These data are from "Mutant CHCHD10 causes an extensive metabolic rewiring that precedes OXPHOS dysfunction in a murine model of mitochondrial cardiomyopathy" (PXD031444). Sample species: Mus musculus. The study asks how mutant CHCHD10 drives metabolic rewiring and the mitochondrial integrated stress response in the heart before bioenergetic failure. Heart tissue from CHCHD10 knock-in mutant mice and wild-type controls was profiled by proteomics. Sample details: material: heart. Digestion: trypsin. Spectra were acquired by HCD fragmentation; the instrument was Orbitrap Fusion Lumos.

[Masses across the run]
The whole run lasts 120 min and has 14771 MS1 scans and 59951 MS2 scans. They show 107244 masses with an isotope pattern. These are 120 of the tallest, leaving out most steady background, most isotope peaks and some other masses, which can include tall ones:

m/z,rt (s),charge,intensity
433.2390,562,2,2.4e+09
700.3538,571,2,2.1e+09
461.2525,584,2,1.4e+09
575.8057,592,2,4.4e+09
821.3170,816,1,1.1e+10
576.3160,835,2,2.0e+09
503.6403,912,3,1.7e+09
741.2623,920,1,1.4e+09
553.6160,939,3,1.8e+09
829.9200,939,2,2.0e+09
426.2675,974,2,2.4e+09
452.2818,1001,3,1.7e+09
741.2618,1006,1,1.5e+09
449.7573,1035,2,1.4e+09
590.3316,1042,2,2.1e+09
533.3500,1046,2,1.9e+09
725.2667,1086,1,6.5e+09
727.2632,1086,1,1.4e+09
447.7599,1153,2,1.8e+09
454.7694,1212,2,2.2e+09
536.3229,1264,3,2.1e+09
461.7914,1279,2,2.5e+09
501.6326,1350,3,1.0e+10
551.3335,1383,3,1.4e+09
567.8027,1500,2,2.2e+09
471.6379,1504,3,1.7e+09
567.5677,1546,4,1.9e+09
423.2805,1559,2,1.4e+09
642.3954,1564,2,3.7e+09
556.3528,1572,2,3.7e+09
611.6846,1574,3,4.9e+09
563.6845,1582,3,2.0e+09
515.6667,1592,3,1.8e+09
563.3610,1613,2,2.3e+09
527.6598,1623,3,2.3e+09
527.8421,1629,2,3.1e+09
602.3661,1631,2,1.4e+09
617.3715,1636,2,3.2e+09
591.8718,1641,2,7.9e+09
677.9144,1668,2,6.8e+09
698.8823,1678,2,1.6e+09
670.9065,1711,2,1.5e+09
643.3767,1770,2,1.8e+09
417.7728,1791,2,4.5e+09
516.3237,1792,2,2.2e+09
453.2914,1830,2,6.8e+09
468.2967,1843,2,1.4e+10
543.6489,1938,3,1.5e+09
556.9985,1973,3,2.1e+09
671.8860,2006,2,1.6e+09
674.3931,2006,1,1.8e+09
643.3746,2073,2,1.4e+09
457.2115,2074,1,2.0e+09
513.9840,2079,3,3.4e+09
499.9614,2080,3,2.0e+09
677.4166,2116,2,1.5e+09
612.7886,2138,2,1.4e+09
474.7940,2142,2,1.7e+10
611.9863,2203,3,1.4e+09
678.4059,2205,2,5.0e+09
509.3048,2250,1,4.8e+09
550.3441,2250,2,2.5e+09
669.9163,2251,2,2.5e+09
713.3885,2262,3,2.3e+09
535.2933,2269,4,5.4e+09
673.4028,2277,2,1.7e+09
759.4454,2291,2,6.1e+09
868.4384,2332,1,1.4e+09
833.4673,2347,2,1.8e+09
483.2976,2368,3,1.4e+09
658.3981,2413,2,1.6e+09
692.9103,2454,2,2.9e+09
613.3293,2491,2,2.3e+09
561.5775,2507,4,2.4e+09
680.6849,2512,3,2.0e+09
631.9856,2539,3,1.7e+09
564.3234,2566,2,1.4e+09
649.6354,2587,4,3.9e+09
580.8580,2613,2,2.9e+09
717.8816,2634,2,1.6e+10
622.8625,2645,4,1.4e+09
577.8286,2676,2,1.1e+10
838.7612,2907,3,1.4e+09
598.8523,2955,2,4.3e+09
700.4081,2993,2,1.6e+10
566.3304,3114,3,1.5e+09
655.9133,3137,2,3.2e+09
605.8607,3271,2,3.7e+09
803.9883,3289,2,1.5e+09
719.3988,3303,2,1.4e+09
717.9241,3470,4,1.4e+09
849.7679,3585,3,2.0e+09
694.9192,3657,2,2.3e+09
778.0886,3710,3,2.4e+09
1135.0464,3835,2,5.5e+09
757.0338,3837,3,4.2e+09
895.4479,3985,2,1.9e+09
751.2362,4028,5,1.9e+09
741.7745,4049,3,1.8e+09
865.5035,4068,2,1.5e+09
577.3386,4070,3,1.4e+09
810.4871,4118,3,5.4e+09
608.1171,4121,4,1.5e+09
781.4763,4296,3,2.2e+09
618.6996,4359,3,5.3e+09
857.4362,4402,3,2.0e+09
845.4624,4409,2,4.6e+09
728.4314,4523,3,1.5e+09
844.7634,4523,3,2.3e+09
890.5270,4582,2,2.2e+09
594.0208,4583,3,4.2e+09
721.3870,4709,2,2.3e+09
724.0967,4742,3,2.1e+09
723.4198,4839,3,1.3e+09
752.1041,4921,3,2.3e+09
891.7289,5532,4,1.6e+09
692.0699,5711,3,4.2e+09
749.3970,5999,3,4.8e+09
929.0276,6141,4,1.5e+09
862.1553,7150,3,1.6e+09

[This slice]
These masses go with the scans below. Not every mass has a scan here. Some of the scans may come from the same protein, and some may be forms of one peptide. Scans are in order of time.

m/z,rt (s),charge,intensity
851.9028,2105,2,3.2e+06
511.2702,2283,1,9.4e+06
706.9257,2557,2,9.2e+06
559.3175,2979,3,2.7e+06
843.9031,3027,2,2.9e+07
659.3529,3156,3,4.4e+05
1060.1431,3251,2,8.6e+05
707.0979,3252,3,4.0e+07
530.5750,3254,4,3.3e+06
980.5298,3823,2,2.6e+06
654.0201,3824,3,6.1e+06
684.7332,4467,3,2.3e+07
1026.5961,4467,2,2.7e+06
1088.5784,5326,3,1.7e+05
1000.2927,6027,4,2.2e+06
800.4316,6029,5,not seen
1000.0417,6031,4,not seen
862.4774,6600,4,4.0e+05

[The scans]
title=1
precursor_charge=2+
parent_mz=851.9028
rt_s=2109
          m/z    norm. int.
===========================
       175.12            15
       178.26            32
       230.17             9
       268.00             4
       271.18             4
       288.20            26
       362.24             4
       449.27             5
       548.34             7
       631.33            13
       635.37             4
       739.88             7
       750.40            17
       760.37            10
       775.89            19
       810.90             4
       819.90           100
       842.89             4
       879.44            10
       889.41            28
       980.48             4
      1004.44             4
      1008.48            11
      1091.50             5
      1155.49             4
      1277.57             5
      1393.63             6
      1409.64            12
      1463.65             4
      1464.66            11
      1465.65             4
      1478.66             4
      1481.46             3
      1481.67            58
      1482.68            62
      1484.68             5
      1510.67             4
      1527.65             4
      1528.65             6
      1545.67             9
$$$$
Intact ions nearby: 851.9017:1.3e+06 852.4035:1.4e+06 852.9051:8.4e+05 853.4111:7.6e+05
Best match: [TMTpro]-GSVSDEEM[Oxidation]MELR
Est. probability: 0.70
Alternative assignments: [TMTpro]-GSVSDEEMM[Oxidation]ELR 0.25
Localization is not certain.
From: Plastin-2 (Lcp1, Q61233)
Ions assigned for the first candidate: 175.12 is y1+ | 288.20 is y2+ | 362.24 is b1+ | 449.27 is b2+ | 548.34 is b3+ | 635.37 is b4+ | 750.40 is b5+ | 879.44 is b6+ | 1008.48 is b7+ | 271.18 is y2-NH3+ | 631.33 is y5-CH4SO+ | 760.37 is y6-CH4SO+ | 889.41 is y7-CH4SO+ | 1004.44 is y8-CH4SO+ | 1277.57 is y11-CH4SO+ | 1510.67 is b11-H2O+ | 980.48 is a7+ | 819.90 is prec-CH4SO++ | 842.89 is prec-H2O++

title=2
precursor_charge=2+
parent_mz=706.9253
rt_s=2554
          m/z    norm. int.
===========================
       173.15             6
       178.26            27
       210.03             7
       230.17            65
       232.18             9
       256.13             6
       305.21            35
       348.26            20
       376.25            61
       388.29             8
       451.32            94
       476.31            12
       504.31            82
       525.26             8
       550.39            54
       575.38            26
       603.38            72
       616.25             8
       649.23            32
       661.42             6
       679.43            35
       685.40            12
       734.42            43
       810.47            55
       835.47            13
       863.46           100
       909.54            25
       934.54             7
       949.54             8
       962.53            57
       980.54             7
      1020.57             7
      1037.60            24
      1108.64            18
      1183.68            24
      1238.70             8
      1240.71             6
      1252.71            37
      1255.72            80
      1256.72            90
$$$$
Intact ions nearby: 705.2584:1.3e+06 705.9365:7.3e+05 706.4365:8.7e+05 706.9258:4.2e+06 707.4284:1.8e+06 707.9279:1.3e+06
Best match: [TMTpro]-AQVMEVK[TMTpro]
Est. probability: 0.99
Alternative assignments: none close
From: Eukaryotic translation initiation factor 5B (Eif5b, Q05D44)
Ions assigned: 451.32 is y1+ | 550.39 is y2+ | 679.43 is y3+ | 810.47 is y4+ | 909.54 is y5+ | 1037.60 is y6+ | 376.25 is b1+ | 504.31 is b2+ | 603.38 is b3+ | 734.42 is b4+ | 863.46 is b5+ | 962.53 is b6+ | 661.42 is y3-H2O+ | 1020.57 is y6-NH3+ | 348.26 is a1+ | 476.31 is a2+ | 575.38 is a3+ | 835.47 is a5+ | 934.54 is a6+ | 305.21 is cleaved tag

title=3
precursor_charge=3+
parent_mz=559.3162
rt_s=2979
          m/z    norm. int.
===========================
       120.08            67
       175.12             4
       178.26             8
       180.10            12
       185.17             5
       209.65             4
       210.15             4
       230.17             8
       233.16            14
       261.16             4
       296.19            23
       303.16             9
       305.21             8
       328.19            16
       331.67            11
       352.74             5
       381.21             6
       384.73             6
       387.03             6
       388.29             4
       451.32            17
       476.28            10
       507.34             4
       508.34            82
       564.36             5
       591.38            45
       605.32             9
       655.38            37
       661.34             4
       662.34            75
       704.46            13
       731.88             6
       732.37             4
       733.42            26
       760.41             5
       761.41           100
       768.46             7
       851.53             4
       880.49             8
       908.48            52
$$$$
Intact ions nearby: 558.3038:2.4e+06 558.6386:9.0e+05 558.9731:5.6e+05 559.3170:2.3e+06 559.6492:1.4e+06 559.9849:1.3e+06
Best match: [TMTpro]-GNEGVFIM[Oxidation]GK[TMTpro]
Est. probability: 0.99
Alternative assignments: none close
From: Beta-sarcoglycan (Sgcb, P82349)
Ions assigned: 451.32 is y1+ | 508.34 is y2+ | 655.38 is y3+ | 328.19 is y3++ | 768.46 is y4+ | 384.73 is y4++ | 476.28 is b2+ | 605.32 is b3+ | 662.34 is b4+ | 761.41 is b5+ | 908.48 is b6+ | 591.38 is y3-CH4SO+ | 296.19 is y3-CH4SO++ | 704.46 is y4-CH4SO+ | 352.74 is y4-CH4SO++ | 851.53 is y5-CH4SO+ | 733.42 is a5+ | 880.49 is a6+ | 233.16 is int FI-CO | 261.16 is int FI | 120.08 is imm(F) | 305.21 is cleaved tag

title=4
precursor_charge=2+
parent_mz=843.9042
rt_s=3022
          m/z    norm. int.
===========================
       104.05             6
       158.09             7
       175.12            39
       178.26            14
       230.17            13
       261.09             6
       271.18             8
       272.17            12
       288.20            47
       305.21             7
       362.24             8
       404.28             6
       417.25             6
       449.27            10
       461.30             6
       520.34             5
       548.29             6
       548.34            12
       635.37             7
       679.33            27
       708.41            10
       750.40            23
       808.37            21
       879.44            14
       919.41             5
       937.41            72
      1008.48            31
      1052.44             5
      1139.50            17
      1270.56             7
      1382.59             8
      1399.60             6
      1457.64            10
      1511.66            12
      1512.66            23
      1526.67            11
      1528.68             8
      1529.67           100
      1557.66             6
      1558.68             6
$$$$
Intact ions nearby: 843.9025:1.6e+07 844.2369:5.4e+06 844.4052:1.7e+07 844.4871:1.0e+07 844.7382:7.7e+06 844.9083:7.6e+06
Best match: [TMTpro]-GSVSDEEMMELR
Est. probability: 0.99
Alternative assignments: none close
From: Plastin-2 (Lcp1, Q61233)
Ions assigned: 175.12 is y1+ | 288.20 is y2+ | 417.25 is y3+ | 548.29 is y4+ | 679.33 is y5+ | 808.37 is y6+ | 937.41 is y7+ | 1052.44 is y8+ | 362.24 is b1+ | 449.27 is b2+ | 548.34 is b3+ | 635.37 is b4+ | 750.40 is b5+ | 879.44 is b6+ | 1008.48 is b7+ | 1270.56 is b9+ | 1399.60 is b10+ | 158.09 is y1-NH3+ | 271.18 is y2-NH3+ | 919.41 is y7-H2O+ | 520.34 is a3+ | 261.09 is int EM | 104.05 is imm(M) | 305.21 is cleaved tag

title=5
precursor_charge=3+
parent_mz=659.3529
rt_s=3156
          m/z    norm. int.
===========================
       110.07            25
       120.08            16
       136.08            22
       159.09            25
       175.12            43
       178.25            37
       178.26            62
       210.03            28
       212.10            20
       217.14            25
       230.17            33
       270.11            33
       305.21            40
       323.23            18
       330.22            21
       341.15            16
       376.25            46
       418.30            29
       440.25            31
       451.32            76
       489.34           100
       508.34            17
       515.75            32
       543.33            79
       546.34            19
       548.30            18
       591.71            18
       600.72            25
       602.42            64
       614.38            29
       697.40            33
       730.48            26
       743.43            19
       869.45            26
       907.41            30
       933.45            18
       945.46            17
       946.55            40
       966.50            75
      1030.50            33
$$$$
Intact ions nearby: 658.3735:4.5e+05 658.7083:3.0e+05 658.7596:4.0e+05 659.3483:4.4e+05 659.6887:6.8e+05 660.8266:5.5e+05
Best match: [TMTpro]-ALIGATDPGDAM[Oxidation]PGTIR
Est. probability: 0.99
Alternative assignments: none close
From: Nucleoside diphosphate kinase 3 (Nme3, Q9WV85)
Ions assigned: 175.12 is y1+ | 543.33 is y5+ | 933.45 is y9+ | 1030.50 is y10+ | 515.75 is y10++ | 376.25 is b1+ | 489.34 is b2+ | 602.42 is b3+ | 730.48 is b5+ | 946.55 is b7+ | 697.40 is y7-CH4SO+ | 869.45 is y9-CH4SO+ | 966.50 is y10-CH4SO+ | 270.11 is int DPG | 341.15 is int PGDA | 305.21 is cleaved tag

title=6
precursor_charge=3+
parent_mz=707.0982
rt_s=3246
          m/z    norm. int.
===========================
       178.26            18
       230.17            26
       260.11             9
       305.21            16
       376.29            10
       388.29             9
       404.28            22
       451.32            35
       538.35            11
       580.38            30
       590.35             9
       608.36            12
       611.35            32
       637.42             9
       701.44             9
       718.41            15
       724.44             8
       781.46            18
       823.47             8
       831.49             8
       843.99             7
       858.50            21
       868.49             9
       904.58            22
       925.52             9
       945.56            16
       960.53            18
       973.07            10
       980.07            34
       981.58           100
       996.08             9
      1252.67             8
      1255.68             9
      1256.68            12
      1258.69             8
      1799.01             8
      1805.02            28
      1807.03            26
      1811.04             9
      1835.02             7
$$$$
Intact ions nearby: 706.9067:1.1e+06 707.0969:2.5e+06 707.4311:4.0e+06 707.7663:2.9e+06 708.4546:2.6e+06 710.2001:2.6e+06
Best match: [TMTpro]-VGQEIEVRPGIVSK[TMTpro]
Est. probability: 0.98
Alternative assignments: none close
From: Eukaryotic translation initiation factor 2 subunit 3, X-linked (Eif2s3x, Q9Z0N1) (or a close relative)
Ions assigned: 451.32 is y1+ | 538.35 is y2+ | 637.42 is y3+ | 904.58 is y6+ | 580.38 is y8++ | 701.44 is y10++ | 858.50 is y13++ | 404.28 is b1+ | 718.41 is b4+ | 831.49 is b5+ | 960.53 is b6+ | 608.36 is b8++ | 376.29 is a1+ | 305.21 is cleaved tag

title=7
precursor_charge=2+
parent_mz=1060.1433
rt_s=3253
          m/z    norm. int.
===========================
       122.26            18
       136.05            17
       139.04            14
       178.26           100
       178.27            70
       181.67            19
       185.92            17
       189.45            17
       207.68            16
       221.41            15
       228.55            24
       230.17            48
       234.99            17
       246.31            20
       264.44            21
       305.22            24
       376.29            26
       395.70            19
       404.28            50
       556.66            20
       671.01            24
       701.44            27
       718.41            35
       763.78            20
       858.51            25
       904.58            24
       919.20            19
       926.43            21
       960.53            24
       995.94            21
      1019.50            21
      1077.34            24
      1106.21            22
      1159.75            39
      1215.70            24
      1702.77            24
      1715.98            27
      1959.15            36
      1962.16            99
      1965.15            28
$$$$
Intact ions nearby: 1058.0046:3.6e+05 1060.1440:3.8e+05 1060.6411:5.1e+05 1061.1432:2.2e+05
The same neutral mass as scan 6, at another charge and at about the same time. The peaks in common include that scan's b1+, b4+, b6+, y6+, y10++ and y13++.
Best match: [TMTpro]-VGQEIEVRPGIVSK[TMTpro]
Est. probability: 0.90
Alternative assignments: none close
From: Eukaryotic translation initiation factor 2 subunit 3, X-linked (Eif2s3x, Q9Z0N1) (or a close relative)
Ions assigned: 904.58 is y6+ | 1159.75 is y8+ | 701.44 is y10++ | 1715.98 is y13+ | 858.51 is y13++ | 404.28 is b1+ | 718.41 is b4+ | 960.53 is b6+ | 1215.70 is b8+ | 376.29 is a1+ | 305.22 is cleaved tag

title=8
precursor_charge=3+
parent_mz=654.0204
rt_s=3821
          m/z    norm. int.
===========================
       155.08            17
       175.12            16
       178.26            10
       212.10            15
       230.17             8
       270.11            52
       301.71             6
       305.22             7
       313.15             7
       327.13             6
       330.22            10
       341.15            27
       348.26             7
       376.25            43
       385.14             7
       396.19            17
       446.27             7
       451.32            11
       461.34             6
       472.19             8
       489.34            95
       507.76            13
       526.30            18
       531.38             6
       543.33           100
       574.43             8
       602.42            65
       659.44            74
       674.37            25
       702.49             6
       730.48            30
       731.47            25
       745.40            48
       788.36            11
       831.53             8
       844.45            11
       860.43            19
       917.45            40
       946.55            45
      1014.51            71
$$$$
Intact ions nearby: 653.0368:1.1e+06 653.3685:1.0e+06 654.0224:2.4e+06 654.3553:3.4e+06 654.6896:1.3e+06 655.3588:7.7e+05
Against scan 5, the neutral mass is about 16.00 Da lighter. Recurring here: scan 5's b1+, b2+, b3+, b5+, b7+, y1+ and y5+. Shifted by that mass, divided by the ion's charge: that scan's y9+ to 917.45, y10+ to 1014.51, y10++ to 507.76.
Best match: [TMTpro]-ALIGATDPGDAMPGTIR
Est. probability: 0.99
Alternative assignments: none close
From: Nucleoside diphosphate kinase 3 (Nme3, Q9WV85)
Ions assigned: 175.12 is y1+ | 446.27 is y4+ | 543.33 is y5+ | 674.37 is y6+ | 745.40 is y7+ | 860.43 is y8+ | 917.45 is y9+ | 1014.51 is y10+ | 507.76 is y10++ | 376.25 is b1+ | 489.34 is b2+ | 602.42 is b3+ | 659.44 is b4+ | 730.48 is b5+ | 831.53 is b6+ | 946.55 is b7+ | 526.30 is y5-NH3+ | 348.26 is a1+ | 461.34 is a2+ | 574.43 is a3+ | 702.49 is a5+ | 155.08 is int PG | 270.11 is int DPG | 341.15 is int PGDA | 385.14 is int DPGD | 472.19 is int PGDAM | 305.22 is cleaved tag

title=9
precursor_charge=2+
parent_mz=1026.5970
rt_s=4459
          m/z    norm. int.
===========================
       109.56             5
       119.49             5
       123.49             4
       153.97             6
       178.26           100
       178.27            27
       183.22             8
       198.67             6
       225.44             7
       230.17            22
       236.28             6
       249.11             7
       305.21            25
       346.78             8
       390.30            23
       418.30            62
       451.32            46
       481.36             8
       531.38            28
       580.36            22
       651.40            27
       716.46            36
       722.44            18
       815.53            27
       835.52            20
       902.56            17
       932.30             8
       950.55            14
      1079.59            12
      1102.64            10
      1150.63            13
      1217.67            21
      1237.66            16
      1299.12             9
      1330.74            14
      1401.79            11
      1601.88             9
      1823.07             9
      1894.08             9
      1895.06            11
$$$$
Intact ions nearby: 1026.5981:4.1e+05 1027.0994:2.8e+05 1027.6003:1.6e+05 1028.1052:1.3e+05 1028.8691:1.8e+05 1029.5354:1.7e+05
Best match: [TMTpro]-LLGQVSAEDLAAEK[TMTpro]
Est. probability: 0.99
Alternative assignments: none close
From: Biliverdin reductase A (Blvra, Q9CY64)
Ions assigned: 451.32 is y1+ | 580.36 is y2+ | 651.40 is y3+ | 722.44 is y4+ | 835.52 is y5+ | 950.55 is y6+ | 1079.59 is y7+ | 1150.63 is y8+ | 1237.66 is y9+ | 418.30 is b1+ | 531.38 is b2+ | 716.46 is b4+ | 815.53 is b5+ | 902.56 is b6+ | 1102.64 is b8+ | 1217.67 is b9+ | 1401.79 is b11+ | 1601.88 is b13+ | 390.30 is a1+ | 305.21 is cleaved tag

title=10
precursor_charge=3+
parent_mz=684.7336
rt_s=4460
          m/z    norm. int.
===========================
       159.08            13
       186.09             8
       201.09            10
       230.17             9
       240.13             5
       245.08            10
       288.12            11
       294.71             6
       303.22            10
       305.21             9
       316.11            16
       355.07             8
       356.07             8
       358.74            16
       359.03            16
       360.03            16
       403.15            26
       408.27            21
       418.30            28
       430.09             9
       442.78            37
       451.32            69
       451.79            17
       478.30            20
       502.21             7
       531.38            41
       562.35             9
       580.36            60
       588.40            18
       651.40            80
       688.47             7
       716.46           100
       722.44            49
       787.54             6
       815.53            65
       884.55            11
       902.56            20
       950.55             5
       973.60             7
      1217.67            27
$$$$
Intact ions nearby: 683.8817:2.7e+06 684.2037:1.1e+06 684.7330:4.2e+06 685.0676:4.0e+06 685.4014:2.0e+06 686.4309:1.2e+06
The same neutral mass as scan 9, at another charge and at about the same time. Shared peaks include that scan's b5+, b6+, b9+, y1+, y2+, y3+, y4+ and y6+.
Best match: [TMTpro]-LLGQVSAEDLAAEK[TMTpro]
Est. probability: 0.99
Alternative assignments: none close
From: Biliverdin reductase A (Blvra, Q9CY64)
Ions assigned: 451.32 is y1+ | 580.36 is y2+ | 651.40 is y3+ | 722.44 is y4+ | 950.55 is y6+ | 418.30 is b1+ | 531.38 is b2+ | 588.40 is b3+ | 716.46 is b4+ | 815.53 is b5+ | 902.56 is b6+ | 973.60 is b7+ | 1217.67 is b9+ | 562.35 is y2-H2O+ | 884.55 is b6-H2O+ | 688.47 is a4+ | 787.54 is a5+ | 159.08 is int SA | 186.09 is int GQ | 201.09 is int AE | 245.08 is int ED | 288.12 is int SAE | 316.11 is int AED | 403.15 is int SAED | 305.21 is cleaved tag

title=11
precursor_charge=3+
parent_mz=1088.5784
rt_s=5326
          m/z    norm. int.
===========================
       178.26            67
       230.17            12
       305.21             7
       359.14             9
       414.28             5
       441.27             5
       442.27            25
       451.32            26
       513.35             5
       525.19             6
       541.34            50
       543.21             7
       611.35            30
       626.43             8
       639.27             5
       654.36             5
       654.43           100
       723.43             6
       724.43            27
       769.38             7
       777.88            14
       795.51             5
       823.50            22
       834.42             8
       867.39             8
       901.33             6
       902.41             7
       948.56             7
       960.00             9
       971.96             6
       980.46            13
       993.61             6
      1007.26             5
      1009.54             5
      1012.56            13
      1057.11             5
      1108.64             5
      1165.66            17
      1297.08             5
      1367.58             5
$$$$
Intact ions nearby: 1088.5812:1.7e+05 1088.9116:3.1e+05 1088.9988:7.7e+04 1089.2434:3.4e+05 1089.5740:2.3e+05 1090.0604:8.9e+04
Best match: [TMTpro]-HVIPM[Oxidation]NPNTDDLFNAVGDGIVLC[Carbamidomethyl]K[TMTpro]
Est. probability: 0.99
Alternative assignments: none close
From: Plastin-2 (Lcp1, Q61233)
Ions assigned: 451.32 is y1+ | 611.35 is y2+ | 724.43 is y3+ | 823.50 is y4+ | 993.61 is y6+ | 1108.64 is y7+ | 1165.66 is y8+ | 442.27 is b1+ | 541.34 is b2+ | 654.43 is b3+ | 1012.56 is b6+ | 777.88 is b11++ | 834.42 is b12++ | 948.56 is b6-CH4SO+ | 414.28 is a1+ | 513.35 is a2+ | 626.43 is a3+ | 359.14 is int PM[Oxidation]N | 543.21 is int PNTDD | 305.21 is cleaved tag

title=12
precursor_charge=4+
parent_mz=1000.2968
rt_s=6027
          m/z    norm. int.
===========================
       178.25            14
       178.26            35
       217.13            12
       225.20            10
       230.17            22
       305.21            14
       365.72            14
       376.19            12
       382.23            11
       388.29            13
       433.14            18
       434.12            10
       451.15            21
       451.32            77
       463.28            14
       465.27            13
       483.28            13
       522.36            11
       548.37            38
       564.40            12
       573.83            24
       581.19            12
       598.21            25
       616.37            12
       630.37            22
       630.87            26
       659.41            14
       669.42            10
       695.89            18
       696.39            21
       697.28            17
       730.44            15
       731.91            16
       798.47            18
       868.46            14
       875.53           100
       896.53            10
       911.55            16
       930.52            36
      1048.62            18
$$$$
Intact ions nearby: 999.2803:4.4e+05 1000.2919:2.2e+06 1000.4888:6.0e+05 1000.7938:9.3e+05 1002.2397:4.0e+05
Best match: [TMTpro]-VREITENLMATGDLDQDGK[TMTpro]ISFDEFIK[TMTpro] picked at isotope +1
Est. probability: 0.60
Alternative assignments: none close
From: Plastin-2 (Lcp1, Q61233), if the peptide is right
Ions assigned: 451.32 is y1+ | 564.40 is y2+ | 896.53 is y10++ | 573.83 is b7++ | 630.37 is b8++ | 695.89 is b9++ | 305.21 is cleaved tag | 630.87 is b8++ iso1 | 696.39 is b9++ iso1

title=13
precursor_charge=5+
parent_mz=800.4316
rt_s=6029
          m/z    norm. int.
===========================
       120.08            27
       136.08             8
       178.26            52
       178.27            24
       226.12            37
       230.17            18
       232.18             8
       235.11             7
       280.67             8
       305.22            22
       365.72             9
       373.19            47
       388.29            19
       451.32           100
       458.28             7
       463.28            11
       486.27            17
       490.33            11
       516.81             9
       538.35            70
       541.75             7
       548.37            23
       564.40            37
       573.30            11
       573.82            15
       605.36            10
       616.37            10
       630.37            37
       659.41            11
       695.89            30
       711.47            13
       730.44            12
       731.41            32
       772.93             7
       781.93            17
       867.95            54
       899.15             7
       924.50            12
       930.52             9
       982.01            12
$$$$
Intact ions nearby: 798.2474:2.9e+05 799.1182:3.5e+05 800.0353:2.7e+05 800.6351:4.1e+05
Best match: [TMTpro]-VREITENLMATGDLDQ[Deamidated]DGK[TMTpro]ISFDEFIK[TMTpro]
Est. probability: 0.45
Alternative assignments: [TMTpro]-VREITENLMATGDLDQDGK[TMTpro]ISFDEFIK[TMTpro] picked at isotope +1 0.45
The 1 Da shift has two readings: isotope or deamidation.
From: Plastin-2 (Lcp1, Q61233)
Ions assigned for the first candidate: 451.32 is y1+ | 564.40 is y2+ | 711.47 is y3+ | 516.81 is b6++ | 573.82 is b7++ | 630.37 is b8++ | 695.89 is b9++ | 731.41 is b10++ | 781.93 is b11++ | 867.95 is b13++ | 924.50 is b14++ | 982.01 is b15++ | 772.93 is b11-H2O++ | 235.11 is int SF | 490.33 is int GK[TMTpro] | 605.36 is int DGK[TMTpro] | 120.08 is imm(F) | 305.22 is cleaved tag

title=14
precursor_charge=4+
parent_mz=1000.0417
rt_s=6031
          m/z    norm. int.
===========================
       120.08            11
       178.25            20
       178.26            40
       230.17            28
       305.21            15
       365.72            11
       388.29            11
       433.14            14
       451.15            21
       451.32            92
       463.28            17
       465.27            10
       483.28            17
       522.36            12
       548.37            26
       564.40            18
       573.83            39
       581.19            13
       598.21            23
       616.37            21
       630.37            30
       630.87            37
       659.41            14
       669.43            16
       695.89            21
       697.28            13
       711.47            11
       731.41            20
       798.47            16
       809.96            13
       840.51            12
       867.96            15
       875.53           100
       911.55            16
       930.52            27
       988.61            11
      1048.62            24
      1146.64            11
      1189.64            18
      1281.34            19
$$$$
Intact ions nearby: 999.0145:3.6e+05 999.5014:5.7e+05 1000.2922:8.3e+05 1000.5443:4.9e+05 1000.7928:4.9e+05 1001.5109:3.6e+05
Best match: [TMTpro]-VREITENLMATGDLDQDGK[TMTpro]ISFDEFIK[TMTpro]
Est. probability: 0.90
Alternative assignments: none close
From: Plastin-2 (Lcp1, Q61233)
Ions assigned: 451.32 is y1+ | 564.40 is y2+ | 711.47 is y3+ | 840.51 is y4+ | 1189.64 is y7+ | 1146.64 is b7+ | 573.83 is b7++ | 630.37 is b8++ | 695.89 is b9++ | 731.41 is b10++ | 867.96 is b13++ | 120.08 is imm(F) | 305.21 is cleaved tag | 630.87 is b8++ iso1

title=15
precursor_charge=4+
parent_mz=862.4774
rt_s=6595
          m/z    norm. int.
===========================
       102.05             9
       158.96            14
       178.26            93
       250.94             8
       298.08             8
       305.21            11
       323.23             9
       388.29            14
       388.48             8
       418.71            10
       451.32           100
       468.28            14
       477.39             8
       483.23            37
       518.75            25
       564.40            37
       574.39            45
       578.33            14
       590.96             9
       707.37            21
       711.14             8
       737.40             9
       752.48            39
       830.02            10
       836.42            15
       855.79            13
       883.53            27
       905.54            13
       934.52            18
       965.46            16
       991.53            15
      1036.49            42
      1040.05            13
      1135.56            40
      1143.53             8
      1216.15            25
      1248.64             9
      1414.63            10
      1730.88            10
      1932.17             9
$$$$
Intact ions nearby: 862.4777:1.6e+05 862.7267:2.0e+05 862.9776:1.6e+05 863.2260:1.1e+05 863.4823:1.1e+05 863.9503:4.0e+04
Best match: [TMTpro]-LC[Carbamidomethyl]EEEAVIADK[TMTpro]NNIENLMSTLK[TMTpro]
Est. probability: 0.99
Alternative assignments: none close
From: Dystonin (Dst, Q91ZU6)
Ions assigned: 451.32 is y1+ | 564.40 is y2+ | 752.48 is y4+ | 883.53 is y5+ | 578.33 is b2+ | 707.37 is b3+ | 836.42 is b4+ | 965.46 is b5+ | 1036.49 is b6+ | 1135.56 is b7+ | 1248.64 is b8+ | 102.05 is imm(E) | 305.21 is cleaved tag

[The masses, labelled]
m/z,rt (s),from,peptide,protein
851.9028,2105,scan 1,[TMTpro]-GSVSDEEM[Oxidation]MELR (site uncertain),Lcp1
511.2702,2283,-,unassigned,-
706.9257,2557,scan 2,[TMTpro]-AQVMEVK[TMTpro],Eif5b
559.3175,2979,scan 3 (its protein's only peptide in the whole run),[TMTpro]-GNEGVFIM[Oxidation]GK[TMTpro],Sgcb (rests on one peptide)
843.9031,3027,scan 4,[TMTpro]-GSVSDEEMMELR,Lcp1
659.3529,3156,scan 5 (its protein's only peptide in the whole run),[TMTpro]-ALIGATDPGDAM[Oxidation]PGTIR,Nme3 (rests on one peptide)
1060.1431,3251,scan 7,[TMTpro]-VGQEIEVRPGIVSK[TMTpro],Eif2s3x (or a close relative)
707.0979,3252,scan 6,[TMTpro]-VGQEIEVRPGIVSK[TMTpro],Eif2s3x (or a close relative)
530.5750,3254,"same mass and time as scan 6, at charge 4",[TMTpro]-VGQEIEVRPGIVSK[TMTpro],Eif2s3x (or a close relative)
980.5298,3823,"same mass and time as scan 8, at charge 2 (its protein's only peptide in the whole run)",[TMTpro]-ALIGATDPGDAMPGTIR,Nme3 (rests on one peptide)
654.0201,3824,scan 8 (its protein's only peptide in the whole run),[TMTpro]-ALIGATDPGDAMPGTIR,Nme3 (rests on one peptide)
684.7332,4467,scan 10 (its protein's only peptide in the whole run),[TMTpro]-LLGQVSAEDLAAEK[TMTpro],Blvra (rests on one peptide)
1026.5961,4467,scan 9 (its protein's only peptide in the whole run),[TMTpro]-LLGQVSAEDLAAEK[TMTpro],Blvra (rests on one peptide)
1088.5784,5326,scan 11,[TMTpro]-HVIPM[Oxidation]NPNTDDLFNAVGDGIVLC[Carbamidomethyl]K[TMTpro],Lcp1
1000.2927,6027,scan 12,[TMTpro]-VREITENLMATGDLDQDGK[TMTpro]ISFDEFIK[TMTpro] picked at isotope +1 (uncertain),"Lcp1, if the peptide is right"
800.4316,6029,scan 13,[TMTpro]-VREITENLMATGDLDQ[Deamidated]DGK[TMTpro]ISFDEFIK[TMTpro] (uncertain),Lcp1
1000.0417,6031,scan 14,[TMTpro]-VREITENLMATGDLDQDGK[TMTpro]ISFDEFIK[TMTpro],Lcp1
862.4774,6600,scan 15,[TMTpro]-LC[Carbamidomethyl]EEEAVIADK[TMTpro]NNIENLMSTLK[TMTpro],Dst

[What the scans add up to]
- Scans 1, 4, 11, 13 and 14: 3 peptides of Plastin-2 (Lcp1, Q61233). These scans cover residues 4-15, 50-76 and 142-165 of its 627 residues. Scan 12 may belong here too.